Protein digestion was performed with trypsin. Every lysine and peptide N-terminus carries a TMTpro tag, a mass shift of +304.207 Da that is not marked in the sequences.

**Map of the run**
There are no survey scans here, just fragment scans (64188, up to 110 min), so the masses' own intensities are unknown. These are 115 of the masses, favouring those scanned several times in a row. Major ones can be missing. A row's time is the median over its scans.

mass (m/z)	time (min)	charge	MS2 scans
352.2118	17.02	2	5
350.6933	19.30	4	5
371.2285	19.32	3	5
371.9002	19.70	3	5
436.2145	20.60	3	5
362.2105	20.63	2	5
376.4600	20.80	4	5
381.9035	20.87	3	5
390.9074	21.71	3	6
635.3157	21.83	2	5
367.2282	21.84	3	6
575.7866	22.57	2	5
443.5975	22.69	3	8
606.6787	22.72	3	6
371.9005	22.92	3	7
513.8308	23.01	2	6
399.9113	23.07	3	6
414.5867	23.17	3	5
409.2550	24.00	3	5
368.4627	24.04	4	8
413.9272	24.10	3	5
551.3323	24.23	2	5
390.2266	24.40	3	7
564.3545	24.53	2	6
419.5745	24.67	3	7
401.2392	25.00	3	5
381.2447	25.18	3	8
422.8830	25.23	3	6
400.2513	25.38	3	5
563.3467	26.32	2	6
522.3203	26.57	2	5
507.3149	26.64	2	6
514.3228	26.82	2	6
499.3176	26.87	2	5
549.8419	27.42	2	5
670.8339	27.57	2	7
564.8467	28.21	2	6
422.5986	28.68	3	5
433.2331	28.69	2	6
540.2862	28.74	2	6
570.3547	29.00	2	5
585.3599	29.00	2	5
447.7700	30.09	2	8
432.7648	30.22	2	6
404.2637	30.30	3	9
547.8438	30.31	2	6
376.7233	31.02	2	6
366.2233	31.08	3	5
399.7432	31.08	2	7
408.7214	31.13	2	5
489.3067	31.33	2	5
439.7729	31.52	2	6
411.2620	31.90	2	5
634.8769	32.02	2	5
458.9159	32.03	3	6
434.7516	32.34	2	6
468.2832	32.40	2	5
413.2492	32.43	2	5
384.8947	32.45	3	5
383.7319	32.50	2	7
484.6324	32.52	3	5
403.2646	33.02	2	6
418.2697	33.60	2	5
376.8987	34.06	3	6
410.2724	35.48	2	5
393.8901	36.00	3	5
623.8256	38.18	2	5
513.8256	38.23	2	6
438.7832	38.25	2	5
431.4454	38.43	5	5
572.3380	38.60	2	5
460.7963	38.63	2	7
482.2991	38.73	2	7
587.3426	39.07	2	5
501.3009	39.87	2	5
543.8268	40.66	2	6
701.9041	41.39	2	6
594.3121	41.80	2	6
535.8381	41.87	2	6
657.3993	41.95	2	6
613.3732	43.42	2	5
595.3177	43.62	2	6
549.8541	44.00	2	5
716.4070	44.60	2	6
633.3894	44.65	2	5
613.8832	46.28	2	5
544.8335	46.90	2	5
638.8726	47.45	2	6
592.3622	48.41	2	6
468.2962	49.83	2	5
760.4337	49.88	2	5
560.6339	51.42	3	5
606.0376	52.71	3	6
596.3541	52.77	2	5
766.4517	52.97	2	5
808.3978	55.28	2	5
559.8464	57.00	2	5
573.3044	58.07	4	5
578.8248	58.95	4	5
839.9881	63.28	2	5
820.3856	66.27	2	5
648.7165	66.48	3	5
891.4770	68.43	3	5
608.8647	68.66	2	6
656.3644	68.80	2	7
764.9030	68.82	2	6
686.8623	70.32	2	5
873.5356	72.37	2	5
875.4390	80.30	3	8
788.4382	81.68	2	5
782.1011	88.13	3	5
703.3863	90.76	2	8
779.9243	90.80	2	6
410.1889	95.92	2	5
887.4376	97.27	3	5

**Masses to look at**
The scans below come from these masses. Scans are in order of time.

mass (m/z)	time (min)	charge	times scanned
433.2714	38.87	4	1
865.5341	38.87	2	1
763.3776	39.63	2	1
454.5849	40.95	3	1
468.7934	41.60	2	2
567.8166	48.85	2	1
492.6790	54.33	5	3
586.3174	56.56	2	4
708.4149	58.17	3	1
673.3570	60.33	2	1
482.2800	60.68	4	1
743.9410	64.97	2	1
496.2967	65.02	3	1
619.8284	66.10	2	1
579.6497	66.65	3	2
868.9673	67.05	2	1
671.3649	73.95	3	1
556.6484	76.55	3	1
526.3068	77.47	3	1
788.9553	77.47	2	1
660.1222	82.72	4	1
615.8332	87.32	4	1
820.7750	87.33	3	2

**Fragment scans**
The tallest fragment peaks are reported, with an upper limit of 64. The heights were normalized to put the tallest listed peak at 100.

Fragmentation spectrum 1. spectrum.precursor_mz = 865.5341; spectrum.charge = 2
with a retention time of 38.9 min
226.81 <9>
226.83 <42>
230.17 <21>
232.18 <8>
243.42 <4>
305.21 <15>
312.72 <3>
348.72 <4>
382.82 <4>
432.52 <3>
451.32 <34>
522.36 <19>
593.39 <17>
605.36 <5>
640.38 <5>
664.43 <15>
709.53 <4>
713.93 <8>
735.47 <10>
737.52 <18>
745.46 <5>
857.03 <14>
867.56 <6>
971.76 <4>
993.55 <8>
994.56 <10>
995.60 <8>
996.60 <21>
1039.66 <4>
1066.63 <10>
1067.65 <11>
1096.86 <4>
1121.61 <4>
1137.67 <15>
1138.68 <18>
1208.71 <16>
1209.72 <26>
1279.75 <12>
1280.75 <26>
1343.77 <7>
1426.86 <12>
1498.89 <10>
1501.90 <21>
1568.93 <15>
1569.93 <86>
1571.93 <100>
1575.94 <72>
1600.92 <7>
Matched peaks:
* 451.32 = y1
* 522.36 = y2
* 593.39 = y3
* 664.43 = y4
* 735.47 = y5
* 993.55 = y7
* 737.52 = b1
* 995.60 = b3
* 1066.63 = b4
* 1137.67 = b5
* 1208.71 = b6
* 1279.75 = b7
* 640.38 = b7++
* 709.53 = a1
* 857.03 = precursor-NH3++
* 305.21 = intact tag
* 1138.68 = b5 M+1
Sequence: KEEAAAAK, probability 99%

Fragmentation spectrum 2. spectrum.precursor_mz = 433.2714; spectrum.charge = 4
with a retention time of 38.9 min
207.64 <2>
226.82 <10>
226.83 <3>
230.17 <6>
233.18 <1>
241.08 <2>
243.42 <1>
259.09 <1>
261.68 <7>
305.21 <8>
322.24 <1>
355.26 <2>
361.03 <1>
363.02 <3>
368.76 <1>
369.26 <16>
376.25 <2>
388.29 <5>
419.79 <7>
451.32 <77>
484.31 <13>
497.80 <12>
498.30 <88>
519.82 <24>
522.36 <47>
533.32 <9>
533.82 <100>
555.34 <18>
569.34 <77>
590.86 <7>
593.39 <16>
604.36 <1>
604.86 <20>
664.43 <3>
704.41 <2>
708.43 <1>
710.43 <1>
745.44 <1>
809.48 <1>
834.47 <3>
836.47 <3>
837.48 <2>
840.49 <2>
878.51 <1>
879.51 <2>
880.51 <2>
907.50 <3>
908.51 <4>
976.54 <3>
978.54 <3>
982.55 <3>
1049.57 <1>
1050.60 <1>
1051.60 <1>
Same neutral mass as scan 1, at another charge and at about the same time. Shared peaks include scan 1's y1, y2, y3 and y4.
Matched peaks:
* 451.32 = y1
* 522.36 = y2
* 261.68 = y2++
* 593.39 = y3
* 664.43 = y4
* 369.26 = b1++
* 498.30 = b3++
* 533.82 = b4++
* 569.34 = b5++
* 604.86 = b6++
* 241.08 = internal EE-H2O
* 259.09 = internal EE
* 305.21 = intact tag
Sequence: KEEAAAAK, probability 99%

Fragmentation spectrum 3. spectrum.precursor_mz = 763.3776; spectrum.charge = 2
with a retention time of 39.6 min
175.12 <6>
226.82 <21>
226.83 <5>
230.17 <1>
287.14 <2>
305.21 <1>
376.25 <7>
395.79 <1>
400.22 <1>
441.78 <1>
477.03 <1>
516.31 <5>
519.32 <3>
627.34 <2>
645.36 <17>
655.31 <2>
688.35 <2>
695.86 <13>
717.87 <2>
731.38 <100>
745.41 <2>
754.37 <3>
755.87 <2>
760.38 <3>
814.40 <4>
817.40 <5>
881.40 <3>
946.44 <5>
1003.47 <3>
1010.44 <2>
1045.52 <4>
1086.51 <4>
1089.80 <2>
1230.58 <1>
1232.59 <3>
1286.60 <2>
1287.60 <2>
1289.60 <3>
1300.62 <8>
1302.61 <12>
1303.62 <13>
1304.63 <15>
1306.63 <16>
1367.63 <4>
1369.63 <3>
Matched peaks:
* 175.12 = y1
* 516.31 = y4
* 645.36 = y5
* 760.38 = y6
* 1003.47 = y8
* 376.25 = b1
* 881.40 = b5
* 1010.44 = b6
* 287.14 = y2-NH3
* 400.22 = y3-NH3
* 627.34 = y5-H2O
* 1086.51 = y9-CH4SO
* 817.40 = b5-CH4SO
* 946.44 = b6-CH4SO
* 731.38 = precursor-CH4SO++
* 754.37 = precursor-H2O++
* 305.21 = intact tag
Sequence: AM(ox)NEDEVIER, probability 99%

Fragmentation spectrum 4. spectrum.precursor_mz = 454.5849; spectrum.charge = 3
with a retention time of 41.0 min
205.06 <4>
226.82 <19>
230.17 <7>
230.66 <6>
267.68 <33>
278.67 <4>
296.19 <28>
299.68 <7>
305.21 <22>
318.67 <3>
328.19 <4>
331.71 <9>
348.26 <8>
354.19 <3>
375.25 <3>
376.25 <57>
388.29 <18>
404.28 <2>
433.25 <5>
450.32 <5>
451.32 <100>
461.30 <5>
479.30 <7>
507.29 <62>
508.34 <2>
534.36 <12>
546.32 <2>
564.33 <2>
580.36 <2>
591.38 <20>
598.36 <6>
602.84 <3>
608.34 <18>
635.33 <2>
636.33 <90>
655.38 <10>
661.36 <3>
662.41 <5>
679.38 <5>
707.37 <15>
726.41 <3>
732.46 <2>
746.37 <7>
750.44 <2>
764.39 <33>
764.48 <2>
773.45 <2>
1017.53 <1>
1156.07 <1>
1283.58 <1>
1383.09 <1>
Matched peaks:
* 451.32 = y1
* 598.36 = y2
* 299.68 = y2++
* 655.38 = y3
* 328.19 = y3++
* 726.41 = y4
* 376.25 = b1
* 507.29 = b2
* 636.33 = b3
* 707.37 = b4
* 764.39 = b5
* 534.36 = y2-CH4SO
* 267.68 = y2-CH4SO++
* 591.38 = y3-CH4SO
* 296.19 = y3-CH4SO++
* 662.41 = y4-CH4SO
* 348.26 = a1
* 479.30 = a2
* 608.34 = a3
* 679.38 = a4
* 433.25 = precursor-CH4SO+++
* 205.06 = internal GM(ox)
* 305.21 = intact tag
Sequence: AMEAGM(ox)K, probability 99%

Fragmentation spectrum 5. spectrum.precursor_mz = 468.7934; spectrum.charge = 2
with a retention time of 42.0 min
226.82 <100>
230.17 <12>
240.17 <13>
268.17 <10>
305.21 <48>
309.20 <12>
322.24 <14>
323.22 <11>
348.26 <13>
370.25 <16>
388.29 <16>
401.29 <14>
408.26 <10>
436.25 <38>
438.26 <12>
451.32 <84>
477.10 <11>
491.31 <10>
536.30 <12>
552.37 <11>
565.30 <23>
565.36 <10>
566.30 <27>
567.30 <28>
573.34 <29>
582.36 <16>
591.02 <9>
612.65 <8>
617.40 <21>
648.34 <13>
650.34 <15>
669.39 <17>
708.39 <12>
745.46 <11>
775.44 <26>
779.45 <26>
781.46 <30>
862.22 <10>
Matched peaks: nothing assigned
Sequence: unidentified

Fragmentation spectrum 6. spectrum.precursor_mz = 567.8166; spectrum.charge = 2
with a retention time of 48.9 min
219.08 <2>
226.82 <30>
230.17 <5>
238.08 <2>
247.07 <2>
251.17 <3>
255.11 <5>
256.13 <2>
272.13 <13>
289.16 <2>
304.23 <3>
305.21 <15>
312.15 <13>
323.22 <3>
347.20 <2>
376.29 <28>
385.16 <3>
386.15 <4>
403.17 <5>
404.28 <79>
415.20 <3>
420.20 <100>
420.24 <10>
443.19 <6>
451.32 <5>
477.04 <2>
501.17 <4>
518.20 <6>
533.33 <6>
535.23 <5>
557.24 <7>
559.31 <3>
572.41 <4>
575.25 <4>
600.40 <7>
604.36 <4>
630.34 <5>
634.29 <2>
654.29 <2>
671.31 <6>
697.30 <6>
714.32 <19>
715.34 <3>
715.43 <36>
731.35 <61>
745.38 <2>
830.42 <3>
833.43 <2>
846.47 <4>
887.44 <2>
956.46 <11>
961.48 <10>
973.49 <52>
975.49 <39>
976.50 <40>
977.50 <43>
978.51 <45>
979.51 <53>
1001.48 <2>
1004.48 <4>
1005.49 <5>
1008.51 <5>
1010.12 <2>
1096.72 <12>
Matched peaks:
* 289.16 = y2
* 420.20 = y3
* 535.23 = y4
* 634.29 = y5
* 731.35 = y6
* 404.28 = b1
* 600.40 = b3
* 715.43 = b4
* 846.47 = b5
* 272.13 = y2-NH3
* 403.17 = y3-NH3
* 518.20 = y4-NH3
* 714.32 = y6-NH3
* 376.29 = a1
* 572.41 = a3
* 559.31 = precursor-NH3++
* 219.08 = internal DM-CO
* 247.07 = internal DM
* 312.15 = internal PVD
* 443.19 = internal PVDM
* 557.24 = internal PVDMN
* 305.21 = intact tag
Sequence: VPVDMNR, probability 99%

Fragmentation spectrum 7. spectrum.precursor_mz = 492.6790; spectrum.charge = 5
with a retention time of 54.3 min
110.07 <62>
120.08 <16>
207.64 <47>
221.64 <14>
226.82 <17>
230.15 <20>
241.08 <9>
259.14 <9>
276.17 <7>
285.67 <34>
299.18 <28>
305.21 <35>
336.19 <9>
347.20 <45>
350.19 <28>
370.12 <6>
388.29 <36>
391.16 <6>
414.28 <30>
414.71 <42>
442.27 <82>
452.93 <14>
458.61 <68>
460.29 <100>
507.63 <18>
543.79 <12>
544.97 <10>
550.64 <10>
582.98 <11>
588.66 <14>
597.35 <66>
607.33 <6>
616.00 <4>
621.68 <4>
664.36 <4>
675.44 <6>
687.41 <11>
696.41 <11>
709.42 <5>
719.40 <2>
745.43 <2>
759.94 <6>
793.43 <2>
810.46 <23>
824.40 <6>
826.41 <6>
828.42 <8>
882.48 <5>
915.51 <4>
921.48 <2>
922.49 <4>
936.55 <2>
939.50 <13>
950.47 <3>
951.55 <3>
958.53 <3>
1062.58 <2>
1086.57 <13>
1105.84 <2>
Matched peaks:
* 276.17 = y2
* 347.20 = y3
* 460.29 = y4
* 597.35 = y5
* 299.18 = y5++
* 696.41 = y6
* 810.46 = y7
* 939.50 = y8
* 1086.57 = y9
* 543.79 = y9++
* 759.94 = y10++
* 442.27 = b1
* 221.64 = b1++
* 285.67 = b2++
* 350.19 = b3++
* 828.42 = b4
* 414.71 = b4++
* 687.41 = b6++
* 458.61 = b6+++
* 507.63 = b7+++
* 550.64 = b8+++
* 882.48 = b9++
* 588.66 = b9+++
* 621.68 = b10+++
* 259.14 = y2-NH3
* 793.43 = y7-NH3
* 921.48 = y8-H2O
* 414.28 = a1
* 391.16 = internal FEN
* 675.44 = internal ELK
* 709.42 = internal KFE
* 110.07 = immonium H
* 120.08 = immonium F
* 305.21 = intact tag
Sequence: HQEELKFENVHLATR, probability 99%

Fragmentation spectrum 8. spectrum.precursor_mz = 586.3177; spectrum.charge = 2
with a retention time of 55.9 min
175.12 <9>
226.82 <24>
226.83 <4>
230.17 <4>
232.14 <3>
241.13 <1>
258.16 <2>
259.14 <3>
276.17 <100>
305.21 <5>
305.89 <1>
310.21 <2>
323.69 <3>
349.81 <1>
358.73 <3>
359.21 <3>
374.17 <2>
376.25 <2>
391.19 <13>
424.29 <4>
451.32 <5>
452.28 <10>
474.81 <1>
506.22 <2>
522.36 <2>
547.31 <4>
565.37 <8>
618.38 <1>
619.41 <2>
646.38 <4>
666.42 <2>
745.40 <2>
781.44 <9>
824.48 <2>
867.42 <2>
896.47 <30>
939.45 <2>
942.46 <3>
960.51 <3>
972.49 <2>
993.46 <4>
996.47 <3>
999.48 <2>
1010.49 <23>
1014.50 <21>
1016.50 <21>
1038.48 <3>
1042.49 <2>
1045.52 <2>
Matched peaks:
* 175.12 = y1
* 276.17 = y2
* 391.19 = y3
* 506.22 = y4
* 452.28 = b1
* 565.37 = b2
* 666.42 = b3
* 781.44 = b4
* 896.47 = b5
* 258.16 = y2-H2O
* 259.14 = y2-NH3
* 374.17 = y3-NH3
* 424.29 = a1
* 305.21 = intact tag
Sequence: FLTDDTR, probability 98%

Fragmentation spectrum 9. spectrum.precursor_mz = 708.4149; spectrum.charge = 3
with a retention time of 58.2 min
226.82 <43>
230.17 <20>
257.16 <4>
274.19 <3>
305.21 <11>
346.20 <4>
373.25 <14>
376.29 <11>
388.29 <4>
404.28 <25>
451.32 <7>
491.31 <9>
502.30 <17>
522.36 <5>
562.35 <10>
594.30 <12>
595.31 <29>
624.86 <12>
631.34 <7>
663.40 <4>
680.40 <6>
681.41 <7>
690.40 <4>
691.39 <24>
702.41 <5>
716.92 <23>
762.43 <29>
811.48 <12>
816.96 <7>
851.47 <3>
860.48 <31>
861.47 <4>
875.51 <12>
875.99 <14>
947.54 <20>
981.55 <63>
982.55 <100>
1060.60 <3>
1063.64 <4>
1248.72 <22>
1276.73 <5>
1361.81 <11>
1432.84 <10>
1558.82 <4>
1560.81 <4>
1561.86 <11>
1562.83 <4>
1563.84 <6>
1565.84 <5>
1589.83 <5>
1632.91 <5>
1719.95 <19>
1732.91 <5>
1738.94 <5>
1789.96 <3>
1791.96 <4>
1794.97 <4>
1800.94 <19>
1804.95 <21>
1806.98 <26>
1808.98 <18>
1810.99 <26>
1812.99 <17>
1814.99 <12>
Matched peaks:
* 274.19 = y2
* 373.25 = y3
* 502.30 = y4
* 631.34 = y5
* 1063.64 = y6
* 1248.72 = y8
* 624.86 = y8++
* 1361.81 = y9
* 681.41 = y9++
* 1432.84 = y10
* 716.92 = y10++
* 1632.91 = y12
* 816.96 = y12++
* 1719.95 = y13
* 860.48 = y13++
* 404.28 = b1
* 491.31 = b2
* 562.35 = b3
* 691.39 = b4
* 762.43 = b5
* 875.51 = b6
* 1060.60 = b8
* 811.48 = b10++
* 875.99 = b11++
* 257.16 = y2-NH3
* 851.47 = y13-H2O++
* 376.29 = a1
* 663.40 = a4
* 702.41 = precursor-H2O+++
* 305.21 = intact tag
Sequence: VSAEALGQKEEVVR, probability 99%

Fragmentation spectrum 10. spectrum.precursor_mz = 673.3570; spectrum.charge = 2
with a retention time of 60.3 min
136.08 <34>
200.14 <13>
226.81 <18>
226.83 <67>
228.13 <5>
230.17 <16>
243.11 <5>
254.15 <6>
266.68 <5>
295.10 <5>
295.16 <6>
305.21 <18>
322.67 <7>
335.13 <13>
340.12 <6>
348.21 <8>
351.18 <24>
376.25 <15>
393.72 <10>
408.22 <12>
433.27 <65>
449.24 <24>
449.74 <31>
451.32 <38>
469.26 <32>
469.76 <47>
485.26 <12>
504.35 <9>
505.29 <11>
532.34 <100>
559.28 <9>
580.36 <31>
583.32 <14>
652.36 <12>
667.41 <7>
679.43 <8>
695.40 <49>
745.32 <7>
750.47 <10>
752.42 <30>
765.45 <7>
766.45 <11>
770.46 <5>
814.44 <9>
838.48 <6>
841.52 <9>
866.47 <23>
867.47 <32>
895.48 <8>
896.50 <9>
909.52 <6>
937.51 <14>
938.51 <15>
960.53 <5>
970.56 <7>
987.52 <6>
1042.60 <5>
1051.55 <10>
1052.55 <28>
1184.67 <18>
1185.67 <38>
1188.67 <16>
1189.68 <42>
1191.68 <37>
Matched peaks:
* 295.16 = y2
* 433.27 = b1
* 532.34 = b2
* 695.40 = b3
* 752.42 = b4
* 866.47 = b5
* 937.51 = b6
* 1051.55 = b7
* 504.35 = a2
* 667.41 = a3
* 838.48 = a5
* 243.11 = internal GNA
* 335.13 = internal YGN
* 136.08 = immonium Y
* 305.21 = intact tag
* 938.51 = b6 M+1
Sequence: QVYGNANLY, probability 99%

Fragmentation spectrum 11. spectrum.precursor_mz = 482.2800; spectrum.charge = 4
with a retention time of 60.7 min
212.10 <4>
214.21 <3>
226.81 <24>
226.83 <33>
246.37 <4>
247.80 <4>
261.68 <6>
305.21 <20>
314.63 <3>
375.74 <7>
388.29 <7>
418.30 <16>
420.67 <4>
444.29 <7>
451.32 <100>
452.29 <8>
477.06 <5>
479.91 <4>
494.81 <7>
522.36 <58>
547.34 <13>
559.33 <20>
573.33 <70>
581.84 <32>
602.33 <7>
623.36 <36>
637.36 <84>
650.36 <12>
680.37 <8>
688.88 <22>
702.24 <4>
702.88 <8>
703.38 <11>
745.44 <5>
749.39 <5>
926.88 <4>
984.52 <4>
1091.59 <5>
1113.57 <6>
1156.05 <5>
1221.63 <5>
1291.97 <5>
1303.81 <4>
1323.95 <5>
Matched peaks:
* 451.32 = y1
* 522.36 = y2
* 261.68 = y2++
* 418.30 = b1
* 547.34 = b2
* 444.29 = b5++
* 573.33 = b7++
* 637.36 = b8++
* 702.88 = b9++
* 305.21 = intact tag
* 703.38 = b9++ M+1
Sequence: LEALREEQMAK, probability 99%

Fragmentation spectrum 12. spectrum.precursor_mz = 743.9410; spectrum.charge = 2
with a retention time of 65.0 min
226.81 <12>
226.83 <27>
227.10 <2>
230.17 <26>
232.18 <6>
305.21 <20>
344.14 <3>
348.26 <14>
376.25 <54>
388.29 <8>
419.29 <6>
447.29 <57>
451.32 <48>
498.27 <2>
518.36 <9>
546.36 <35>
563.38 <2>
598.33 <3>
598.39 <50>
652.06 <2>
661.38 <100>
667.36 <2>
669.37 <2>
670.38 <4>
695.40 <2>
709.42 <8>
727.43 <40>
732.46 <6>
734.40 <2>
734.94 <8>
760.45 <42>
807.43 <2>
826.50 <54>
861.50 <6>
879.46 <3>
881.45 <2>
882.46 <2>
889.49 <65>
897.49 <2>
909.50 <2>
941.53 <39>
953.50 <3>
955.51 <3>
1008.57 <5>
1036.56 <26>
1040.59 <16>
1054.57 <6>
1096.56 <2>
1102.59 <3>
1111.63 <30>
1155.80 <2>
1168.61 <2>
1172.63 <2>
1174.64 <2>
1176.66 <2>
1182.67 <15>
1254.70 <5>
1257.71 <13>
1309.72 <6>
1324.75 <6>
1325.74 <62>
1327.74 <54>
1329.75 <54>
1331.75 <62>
Matched peaks:
* 451.32 = y1
* 598.39 = y2
* 727.43 = y3
* 826.50 = y4
* 941.53 = y5
* 1040.59 = y6
* 1111.63 = y7
* 376.25 = b1
* 447.29 = b2
* 546.36 = b3
* 661.38 = b4
* 760.45 = b5
* 889.49 = b6
* 1036.56 = b7
* 709.42 = y3-H2O
* 348.26 = a1
* 419.29 = a2
* 518.36 = a3
* 732.46 = a5
* 861.50 = a6
* 1008.57 = a7
* 734.94 = precursor-H2O++
* 344.14 = internal DVE
* 305.21 = intact tag
Sequence: AAVDVEFK, probability 99%

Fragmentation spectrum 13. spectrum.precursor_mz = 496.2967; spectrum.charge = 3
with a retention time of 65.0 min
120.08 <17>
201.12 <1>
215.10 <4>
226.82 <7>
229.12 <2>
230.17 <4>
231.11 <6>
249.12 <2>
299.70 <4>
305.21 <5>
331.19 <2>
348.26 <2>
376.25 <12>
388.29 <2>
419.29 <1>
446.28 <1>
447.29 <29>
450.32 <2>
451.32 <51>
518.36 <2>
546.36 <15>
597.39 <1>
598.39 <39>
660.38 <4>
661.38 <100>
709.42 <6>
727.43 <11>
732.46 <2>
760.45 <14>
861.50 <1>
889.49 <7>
Same neutral mass as scan 12, at another charge and at about the same time. Shared peaks include that scan's b2, b3, b4, b5, b6, y1, y2 and y3.
Matched peaks:
* 451.32 = y1
* 598.39 = y2
* 299.70 = y2++
* 727.43 = y3
* 376.25 = b1
* 447.29 = b2
* 546.36 = b3
* 661.38 = b4
* 760.45 = b5
* 889.49 = b6
* 709.42 = y3-H2O
* 348.26 = a1
* 419.29 = a2
* 518.36 = a3
* 732.46 = a5
* 861.50 = a6
* 201.12 = internal VE-CO
* 215.10 = internal VD
* 229.12 = internal VE
* 120.08 = immonium F
* 305.21 = intact tag
Sequence: AAVDVEFK, probability 99%

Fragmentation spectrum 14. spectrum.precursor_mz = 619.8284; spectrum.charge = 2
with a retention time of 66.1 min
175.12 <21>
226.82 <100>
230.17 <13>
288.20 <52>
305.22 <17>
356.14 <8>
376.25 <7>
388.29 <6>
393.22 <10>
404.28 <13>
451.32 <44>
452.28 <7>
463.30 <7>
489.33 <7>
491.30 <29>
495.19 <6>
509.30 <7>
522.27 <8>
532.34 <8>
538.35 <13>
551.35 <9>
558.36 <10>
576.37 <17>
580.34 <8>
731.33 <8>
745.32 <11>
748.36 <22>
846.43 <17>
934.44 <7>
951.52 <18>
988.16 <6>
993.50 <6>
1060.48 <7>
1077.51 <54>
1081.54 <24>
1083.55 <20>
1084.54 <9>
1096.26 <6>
Matched peaks:
* 175.12 = y1
* 393.22 = y3
* 522.27 = y4
* 748.36 = y6
* 491.30 = b1
* 846.43 = b4
* 993.50 = b5
* 731.33 = y6-NH3
* 463.30 = a1
* 305.22 = intact tag
Sequence: WPEEFAR, probability 98%

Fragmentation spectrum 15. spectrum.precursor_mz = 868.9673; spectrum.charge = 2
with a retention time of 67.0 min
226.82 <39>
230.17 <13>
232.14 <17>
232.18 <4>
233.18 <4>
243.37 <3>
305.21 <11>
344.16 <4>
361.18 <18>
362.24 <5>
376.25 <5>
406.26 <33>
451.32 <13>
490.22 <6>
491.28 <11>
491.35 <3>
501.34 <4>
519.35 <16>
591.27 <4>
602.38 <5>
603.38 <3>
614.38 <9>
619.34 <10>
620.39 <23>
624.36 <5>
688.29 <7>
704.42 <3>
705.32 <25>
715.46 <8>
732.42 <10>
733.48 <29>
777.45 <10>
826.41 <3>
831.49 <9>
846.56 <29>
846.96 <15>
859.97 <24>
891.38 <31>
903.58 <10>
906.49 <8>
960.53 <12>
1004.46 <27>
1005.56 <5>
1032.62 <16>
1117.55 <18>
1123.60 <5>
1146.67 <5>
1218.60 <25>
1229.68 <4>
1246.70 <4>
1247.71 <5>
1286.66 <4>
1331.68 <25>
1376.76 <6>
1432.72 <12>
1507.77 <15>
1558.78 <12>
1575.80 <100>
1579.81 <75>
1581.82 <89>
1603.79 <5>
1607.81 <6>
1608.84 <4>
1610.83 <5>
Matched peaks:
* 232.14 = y2
* 361.18 = y3
* 490.22 = y4
* 591.27 = y5
* 705.32 = y6
* 891.38 = y8
* 1004.46 = y9
* 1117.55 = y10
* 1218.60 = y11
* 1331.68 = y12
* 406.26 = b1
* 519.35 = b2
* 620.39 = b3
* 733.48 = b4
* 846.56 = b5
* 903.58 = b6
* 1032.62 = b7
* 1146.67 = b8
* 1247.71 = b9
* 1376.76 = b10
* 344.16 = y3-NH3
* 688.29 = y6-NH3
* 501.34 = b2-H2O
* 602.38 = b3-H2O
* 715.46 = b4-H2O
* 491.35 = a2
* 859.97 = precursor-H2O++
* 305.21 = intact tag
Sequence: TLTLLGENTEEGR, probability 99%
Probable second peptide in the scan: ADQIVEYYK, charge 2, m/z 868.99; its peaks: y1 451.32, b2 491.28, y2 614.38, b3 619.34, b4 732.42, y3 777.45, b5 831.49, y4 906.49, b6 960.53, y5 1005.56, b7 1123.60, y7 1246.70, b8 1286.66

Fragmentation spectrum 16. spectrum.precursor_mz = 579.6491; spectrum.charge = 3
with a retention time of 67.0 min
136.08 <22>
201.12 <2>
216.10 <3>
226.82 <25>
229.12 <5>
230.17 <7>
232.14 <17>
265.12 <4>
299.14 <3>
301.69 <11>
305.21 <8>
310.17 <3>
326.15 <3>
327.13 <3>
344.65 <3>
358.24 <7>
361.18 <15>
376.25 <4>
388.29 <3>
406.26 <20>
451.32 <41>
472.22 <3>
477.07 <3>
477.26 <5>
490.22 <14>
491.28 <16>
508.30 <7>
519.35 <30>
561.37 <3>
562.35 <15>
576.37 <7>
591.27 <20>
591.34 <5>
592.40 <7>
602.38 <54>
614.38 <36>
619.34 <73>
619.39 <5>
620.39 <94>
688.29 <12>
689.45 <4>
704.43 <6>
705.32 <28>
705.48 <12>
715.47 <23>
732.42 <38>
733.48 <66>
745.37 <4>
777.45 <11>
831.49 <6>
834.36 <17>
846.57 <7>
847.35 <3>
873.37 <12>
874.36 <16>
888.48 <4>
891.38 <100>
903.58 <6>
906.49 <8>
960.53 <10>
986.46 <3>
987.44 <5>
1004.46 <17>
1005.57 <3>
The same neutral mass as scan 15, in a different charge state and at about the same time. The peaks in common include that scan's b6, y2, y3, y4, y5, y6, y8 and y9.
Matched peaks:
* 232.14 = y2
* 361.18 = y3
* 490.22 = y4
* 591.27 = y5
* 705.32 = y6
* 834.36 = y7
* 891.38 = y8
* 1004.46 = y9
* 406.26 = b1
* 519.35 = b2
* 620.39 = b3
* 733.48 = b4
* 846.57 = b5
* 903.58 = b6
* 472.22 = y4-H2O
* 688.29 = y6-NH3
* 344.65 = y6-NH3++
* 873.37 = y8-H2O
* 874.36 = y8-NH3
* 986.46 = y9-H2O
* 987.44 = y9-NH3
* 602.38 = b3-H2O
* 715.47 = b4-H2O
* 592.40 = a3
* 705.48 = a4
* 216.10 = internal NT
* 305.21 = intact tag
Sequence: TLTLLGENTEEGR, probability 99%
Probable second peptide in the scan: ADQIVEYYK, charge 3, m/z 579.66; its peaks: y1 451.32, b2 491.28, y2 614.38, b3 619.34, b4 732.42, y3 777.45, b5 831.49, y4 906.49, b6 960.53

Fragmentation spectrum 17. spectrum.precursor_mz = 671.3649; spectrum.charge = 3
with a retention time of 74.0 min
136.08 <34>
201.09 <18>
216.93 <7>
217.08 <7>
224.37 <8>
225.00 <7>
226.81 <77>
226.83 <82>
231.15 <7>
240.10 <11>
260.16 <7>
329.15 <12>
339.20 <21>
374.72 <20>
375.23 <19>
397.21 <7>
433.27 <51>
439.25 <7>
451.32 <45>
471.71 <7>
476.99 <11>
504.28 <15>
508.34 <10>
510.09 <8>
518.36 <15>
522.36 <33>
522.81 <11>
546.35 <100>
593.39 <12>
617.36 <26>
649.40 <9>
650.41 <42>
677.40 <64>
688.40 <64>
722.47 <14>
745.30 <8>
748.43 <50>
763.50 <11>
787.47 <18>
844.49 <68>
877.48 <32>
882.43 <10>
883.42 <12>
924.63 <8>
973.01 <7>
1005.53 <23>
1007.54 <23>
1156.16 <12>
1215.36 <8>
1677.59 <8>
Matched peaks:
* 375.23 = y3
* 504.28 = y4
* 617.36 = y5
* 688.40 = y6
* 787.47 = y7
* 844.49 = y8
* 1007.54 = y9
* 433.27 = b1
* 546.35 = b2
* 677.40 = b3
* 748.43 = b4
* 877.48 = b5
* 1005.53 = b6
* 518.36 = a2
* 649.40 = a3
* 201.09 = internal AE
* 329.15 = internal AEQ
* 136.08 = immonium Y
Sequence: QLMAEQYGVAIETVR, probability 99%

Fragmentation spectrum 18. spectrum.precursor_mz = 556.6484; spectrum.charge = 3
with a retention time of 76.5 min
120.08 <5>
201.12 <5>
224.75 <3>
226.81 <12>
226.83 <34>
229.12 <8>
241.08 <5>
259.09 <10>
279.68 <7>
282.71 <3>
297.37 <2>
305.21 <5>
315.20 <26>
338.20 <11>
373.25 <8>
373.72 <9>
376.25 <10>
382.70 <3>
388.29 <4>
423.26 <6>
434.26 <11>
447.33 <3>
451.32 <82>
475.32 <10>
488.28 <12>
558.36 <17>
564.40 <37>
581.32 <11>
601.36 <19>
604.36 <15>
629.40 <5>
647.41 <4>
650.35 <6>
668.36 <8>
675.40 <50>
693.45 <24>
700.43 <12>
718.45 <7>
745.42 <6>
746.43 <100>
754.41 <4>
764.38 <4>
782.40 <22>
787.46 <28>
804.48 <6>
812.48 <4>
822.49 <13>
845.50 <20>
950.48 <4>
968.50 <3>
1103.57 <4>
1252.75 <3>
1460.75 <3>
Matched peaks:
* 373.25 = y3
* 488.28 = y4
* 601.36 = y5
* 700.43 = y6
* 787.46 = y7
* 434.26 = b1
* 581.32 = b2
* 668.36 = b3
* 782.40 = b4
* 968.50 = b6
* 650.35 = b3-H2O
* 764.38 = b4-H2O
* 950.48 = b6-H2O
* 120.08 = immonium F
* 305.21 = intact tag
Sequence: EFSNVSVIDVVR, probability 99%

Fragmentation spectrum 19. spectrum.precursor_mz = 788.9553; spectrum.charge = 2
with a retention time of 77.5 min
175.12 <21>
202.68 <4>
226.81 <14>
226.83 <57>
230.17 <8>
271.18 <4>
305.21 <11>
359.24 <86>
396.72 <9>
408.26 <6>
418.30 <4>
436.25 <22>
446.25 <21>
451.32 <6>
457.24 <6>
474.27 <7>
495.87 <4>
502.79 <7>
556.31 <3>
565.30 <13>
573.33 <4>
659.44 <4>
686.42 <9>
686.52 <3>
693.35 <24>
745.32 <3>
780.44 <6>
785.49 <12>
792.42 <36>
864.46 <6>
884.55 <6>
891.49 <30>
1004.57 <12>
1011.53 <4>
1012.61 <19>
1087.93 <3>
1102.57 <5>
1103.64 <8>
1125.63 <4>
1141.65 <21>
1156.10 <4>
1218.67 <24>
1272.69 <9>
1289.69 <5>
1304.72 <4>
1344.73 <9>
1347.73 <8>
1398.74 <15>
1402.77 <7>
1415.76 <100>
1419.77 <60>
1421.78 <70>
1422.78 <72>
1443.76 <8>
Matched peaks:
* 175.12 = y1
* 359.24 = y3
* 474.27 = y4
* 573.33 = y5
* 686.42 = y6
* 785.49 = y7
* 884.55 = y8
* 1012.61 = y9
* 1141.65 = y10
* 436.25 = b1
* 565.30 = b2
* 693.35 = b3
* 792.42 = b4
* 891.49 = b5
* 1004.57 = b6
* 1103.64 = b7
* 1218.67 = b8
* 271.18 = y2-NH3
* 457.24 = y4-NH3
* 556.31 = y5-NH3
* 408.26 = a1
* 780.44 = precursor-NH3++
* 305.21 = intact tag
Sequence: MEQVVIVDAIR, probability 99%

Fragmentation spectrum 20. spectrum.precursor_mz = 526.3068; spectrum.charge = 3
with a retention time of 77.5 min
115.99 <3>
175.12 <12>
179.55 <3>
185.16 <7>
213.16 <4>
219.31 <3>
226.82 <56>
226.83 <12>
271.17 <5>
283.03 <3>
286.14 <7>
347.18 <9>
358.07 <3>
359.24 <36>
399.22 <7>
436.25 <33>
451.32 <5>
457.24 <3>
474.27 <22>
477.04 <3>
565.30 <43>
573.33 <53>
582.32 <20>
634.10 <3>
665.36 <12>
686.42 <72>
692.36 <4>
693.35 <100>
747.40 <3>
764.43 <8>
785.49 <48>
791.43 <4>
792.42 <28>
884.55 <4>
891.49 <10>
The same neutral mass as scan 19, in a different charge state and at about the same time. Shared peaks include that scan's b5, y1, y3, y4, y5, y6, y7 and y8.
Matched peaks:
* 175.12 = y1
* 359.24 = y3
* 474.27 = y4
* 573.33 = y5
* 686.42 = y6
* 785.49 = y7
* 884.55 = y8
* 436.25 = b1
* 565.30 = b2
* 693.35 = b3
* 792.42 = b4
* 891.49 = b5
* 271.17 = y2-NH3
* 457.24 = y4-NH3
* 665.36 = a3
* 764.43 = a4
* 185.16 = internal VI-CO
* 213.16 = internal VI
* 286.14 = internal VDA
* 399.22 = internal IVDA
Sequence: MEQVVIVDAIR, probability 99%

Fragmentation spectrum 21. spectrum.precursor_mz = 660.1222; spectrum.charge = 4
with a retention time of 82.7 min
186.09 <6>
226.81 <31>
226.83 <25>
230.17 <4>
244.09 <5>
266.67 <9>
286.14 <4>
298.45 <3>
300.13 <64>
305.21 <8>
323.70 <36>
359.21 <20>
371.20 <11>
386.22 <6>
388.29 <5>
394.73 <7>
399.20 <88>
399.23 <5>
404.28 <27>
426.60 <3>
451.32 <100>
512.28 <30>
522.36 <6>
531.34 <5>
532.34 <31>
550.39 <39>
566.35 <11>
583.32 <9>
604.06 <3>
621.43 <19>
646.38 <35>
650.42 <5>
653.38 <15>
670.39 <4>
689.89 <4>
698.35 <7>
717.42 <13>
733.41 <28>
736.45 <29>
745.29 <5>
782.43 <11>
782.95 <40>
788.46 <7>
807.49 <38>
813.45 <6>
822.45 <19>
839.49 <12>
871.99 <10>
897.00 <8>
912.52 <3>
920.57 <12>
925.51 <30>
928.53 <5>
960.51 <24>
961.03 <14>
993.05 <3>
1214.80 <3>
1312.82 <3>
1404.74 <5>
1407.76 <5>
Matched peaks:
* 451.32 = y1
* 566.35 = y2
* 653.38 = y3
* 782.43 = y4
* 689.89 = y9++
* 733.41 = y10++
* 782.95 = y11++
* 839.49 = y12++
* 897.00 = y13++
* 925.51 = y14++
* 961.03 = y15++
* 404.28 = b1
* 532.34 = b2
* 646.38 = b3
* 717.42 = b4
* 788.46 = b5
* 960.51 = b7
* 822.45 = b13++
* 871.99 = b14++
* 928.53 = b15++
* 993.05 = b16++
* 813.45 = b13-H2O++
* 186.09 = internal NA
* 244.09 = internal AGD
* 286.14 = internal GDI
* 371.20 = internal RDV
* 305.21 = intact tag
Sequence: VQNAAGDIVSLRDVIESDK, probability 99%

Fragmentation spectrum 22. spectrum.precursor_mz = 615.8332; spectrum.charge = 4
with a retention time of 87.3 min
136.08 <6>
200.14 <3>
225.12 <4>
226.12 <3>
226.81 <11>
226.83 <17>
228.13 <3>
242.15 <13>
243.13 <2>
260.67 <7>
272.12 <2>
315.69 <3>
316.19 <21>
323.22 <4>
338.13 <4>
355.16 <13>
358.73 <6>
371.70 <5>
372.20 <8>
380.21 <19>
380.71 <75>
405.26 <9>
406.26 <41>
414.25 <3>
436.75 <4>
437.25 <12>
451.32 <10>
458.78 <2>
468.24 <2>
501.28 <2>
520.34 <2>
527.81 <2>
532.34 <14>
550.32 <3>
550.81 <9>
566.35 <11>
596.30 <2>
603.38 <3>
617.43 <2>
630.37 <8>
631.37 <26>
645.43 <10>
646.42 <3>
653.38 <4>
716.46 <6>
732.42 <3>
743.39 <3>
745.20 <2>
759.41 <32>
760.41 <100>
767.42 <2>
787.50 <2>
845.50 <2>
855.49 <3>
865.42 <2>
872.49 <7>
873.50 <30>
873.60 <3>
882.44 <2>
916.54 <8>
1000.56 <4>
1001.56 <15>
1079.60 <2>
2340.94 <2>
Matched peaks:
* 451.32 = y1
* 566.35 = y2
* 653.38 = y3
* 767.42 = y4
* 882.44 = y5
* 532.34 = b3
* 645.43 = b4
* 716.46 = b5
* 787.50 = b6
* 916.54 = b7
* 1079.60 = b8
* 865.42 = y5-NH3
* 617.43 = a4
* 136.08 = immonium Y
Sequence: GLGIAAEYIEGSLDNSDK, probability 90%

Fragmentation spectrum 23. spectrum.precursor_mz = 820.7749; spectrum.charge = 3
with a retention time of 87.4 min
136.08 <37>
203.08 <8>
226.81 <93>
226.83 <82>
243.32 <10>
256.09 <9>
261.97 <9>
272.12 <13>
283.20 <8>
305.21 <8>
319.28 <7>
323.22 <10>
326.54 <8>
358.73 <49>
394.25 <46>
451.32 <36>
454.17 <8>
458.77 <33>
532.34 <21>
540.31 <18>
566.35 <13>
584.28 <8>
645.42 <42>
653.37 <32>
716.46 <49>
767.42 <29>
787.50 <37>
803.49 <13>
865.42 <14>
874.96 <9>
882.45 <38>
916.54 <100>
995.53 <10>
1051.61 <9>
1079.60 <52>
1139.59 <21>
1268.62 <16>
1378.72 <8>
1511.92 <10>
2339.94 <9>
Same neutral mass as scan 22, in a different charge state and at about the same time. Recurring here: that scan's b6, b7, b8, y1, y2, y3, y4 and y5.
Matched peaks:
* 451.32 = y1
* 566.35 = y2
* 653.37 = y3
* 767.42 = y4
* 882.45 = y5
* 995.53 = y6
* 1139.59 = y8
* 1268.62 = y9
* 532.34 = b3
* 645.42 = b4
* 716.46 = b5
* 787.50 = b6
* 916.54 = b7
* 1079.60 = b8
* 865.42 = y5-NH3
* 1051.61 = a8
* 272.12 = internal AAE
* 136.08 = immonium Y
* 305.21 = intact tag
Sequence: GLGIAAEYIEGSLDNSDK, probability 99%

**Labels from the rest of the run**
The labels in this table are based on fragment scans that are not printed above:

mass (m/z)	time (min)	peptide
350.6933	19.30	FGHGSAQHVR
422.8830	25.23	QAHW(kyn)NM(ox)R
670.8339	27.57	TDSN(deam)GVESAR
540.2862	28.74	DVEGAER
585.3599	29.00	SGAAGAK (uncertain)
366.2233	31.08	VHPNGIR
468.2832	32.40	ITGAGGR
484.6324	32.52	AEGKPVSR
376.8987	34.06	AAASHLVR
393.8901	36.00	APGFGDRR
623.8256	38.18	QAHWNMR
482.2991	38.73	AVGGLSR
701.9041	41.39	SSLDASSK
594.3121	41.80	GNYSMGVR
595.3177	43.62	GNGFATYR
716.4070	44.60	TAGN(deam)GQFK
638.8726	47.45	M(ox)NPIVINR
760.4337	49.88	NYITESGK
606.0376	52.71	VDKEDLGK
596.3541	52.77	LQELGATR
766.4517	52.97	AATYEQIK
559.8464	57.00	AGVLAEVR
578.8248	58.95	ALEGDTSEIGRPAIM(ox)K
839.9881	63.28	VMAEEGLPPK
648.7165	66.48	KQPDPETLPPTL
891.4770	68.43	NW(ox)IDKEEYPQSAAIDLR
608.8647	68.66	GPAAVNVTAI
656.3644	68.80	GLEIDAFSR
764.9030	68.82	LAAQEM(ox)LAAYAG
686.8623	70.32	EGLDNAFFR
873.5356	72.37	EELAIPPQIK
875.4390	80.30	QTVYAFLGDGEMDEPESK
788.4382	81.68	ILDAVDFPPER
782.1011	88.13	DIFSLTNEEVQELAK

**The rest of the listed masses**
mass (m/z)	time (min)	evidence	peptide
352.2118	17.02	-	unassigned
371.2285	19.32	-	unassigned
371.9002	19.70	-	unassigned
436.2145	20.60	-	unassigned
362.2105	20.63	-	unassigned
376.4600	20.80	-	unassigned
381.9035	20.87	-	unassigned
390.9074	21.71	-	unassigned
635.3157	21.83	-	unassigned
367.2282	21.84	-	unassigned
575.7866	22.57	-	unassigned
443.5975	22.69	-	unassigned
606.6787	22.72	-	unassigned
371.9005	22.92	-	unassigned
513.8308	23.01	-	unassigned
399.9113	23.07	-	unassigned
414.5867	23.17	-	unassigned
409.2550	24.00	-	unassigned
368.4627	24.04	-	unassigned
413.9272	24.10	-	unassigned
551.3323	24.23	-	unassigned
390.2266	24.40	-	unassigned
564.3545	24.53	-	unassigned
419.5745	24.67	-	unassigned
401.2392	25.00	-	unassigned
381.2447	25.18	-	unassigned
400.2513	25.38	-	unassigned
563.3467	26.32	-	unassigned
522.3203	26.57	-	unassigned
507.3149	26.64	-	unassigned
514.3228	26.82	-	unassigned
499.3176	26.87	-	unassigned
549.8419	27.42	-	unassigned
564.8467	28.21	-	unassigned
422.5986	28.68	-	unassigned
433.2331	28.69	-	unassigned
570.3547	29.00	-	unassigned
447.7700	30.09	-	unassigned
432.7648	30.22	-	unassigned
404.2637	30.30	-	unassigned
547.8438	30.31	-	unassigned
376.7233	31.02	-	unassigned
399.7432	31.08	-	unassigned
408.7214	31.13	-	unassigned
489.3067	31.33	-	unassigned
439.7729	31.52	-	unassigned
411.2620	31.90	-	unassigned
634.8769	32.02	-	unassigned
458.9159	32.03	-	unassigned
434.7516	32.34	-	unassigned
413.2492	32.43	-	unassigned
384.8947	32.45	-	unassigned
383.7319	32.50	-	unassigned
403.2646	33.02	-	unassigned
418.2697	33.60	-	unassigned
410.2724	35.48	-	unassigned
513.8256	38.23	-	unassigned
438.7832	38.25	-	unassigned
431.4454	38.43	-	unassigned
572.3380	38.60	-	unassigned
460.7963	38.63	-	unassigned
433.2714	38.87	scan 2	KEEAAAAK
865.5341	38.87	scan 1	KEEAAAAK
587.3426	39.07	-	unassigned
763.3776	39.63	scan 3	AM(ox)NEDEVIER
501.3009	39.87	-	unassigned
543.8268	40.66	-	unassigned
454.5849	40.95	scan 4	AMEAGM(ox)K
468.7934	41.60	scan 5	unassigned
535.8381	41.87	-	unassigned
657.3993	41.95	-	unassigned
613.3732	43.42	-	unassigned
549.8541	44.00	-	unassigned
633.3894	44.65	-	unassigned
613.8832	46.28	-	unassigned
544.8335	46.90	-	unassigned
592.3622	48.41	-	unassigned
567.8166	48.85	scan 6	VPVDMNR
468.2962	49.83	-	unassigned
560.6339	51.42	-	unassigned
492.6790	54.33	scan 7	HQEELKFENVHLATR
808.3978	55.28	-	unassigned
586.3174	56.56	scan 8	FLTDDTR
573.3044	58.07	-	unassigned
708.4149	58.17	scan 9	VSAEALGQKEEVVR
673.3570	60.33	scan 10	QVYGNANLY
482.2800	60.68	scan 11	LEALREEQMAK
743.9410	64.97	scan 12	AAVDVEFK
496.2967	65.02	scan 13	AAVDVEFK
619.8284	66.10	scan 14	WPEEFAR
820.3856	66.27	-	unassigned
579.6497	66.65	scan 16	TLTLLGENTEEGR
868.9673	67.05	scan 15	TLTLLGENTEEGR
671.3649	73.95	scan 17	QLMAEQYGVAIETVR
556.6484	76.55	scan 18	EFSNVSVIDVVR
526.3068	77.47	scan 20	MEQVVIVDAIR
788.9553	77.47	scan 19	MEQVVIVDAIR
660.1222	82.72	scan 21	VQNAAGDIVSLRDVIESDK
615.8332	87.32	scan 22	GLGIAAEYIEGSLDNSDK
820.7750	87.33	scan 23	GLGIAAEYIEGSLDNSDK
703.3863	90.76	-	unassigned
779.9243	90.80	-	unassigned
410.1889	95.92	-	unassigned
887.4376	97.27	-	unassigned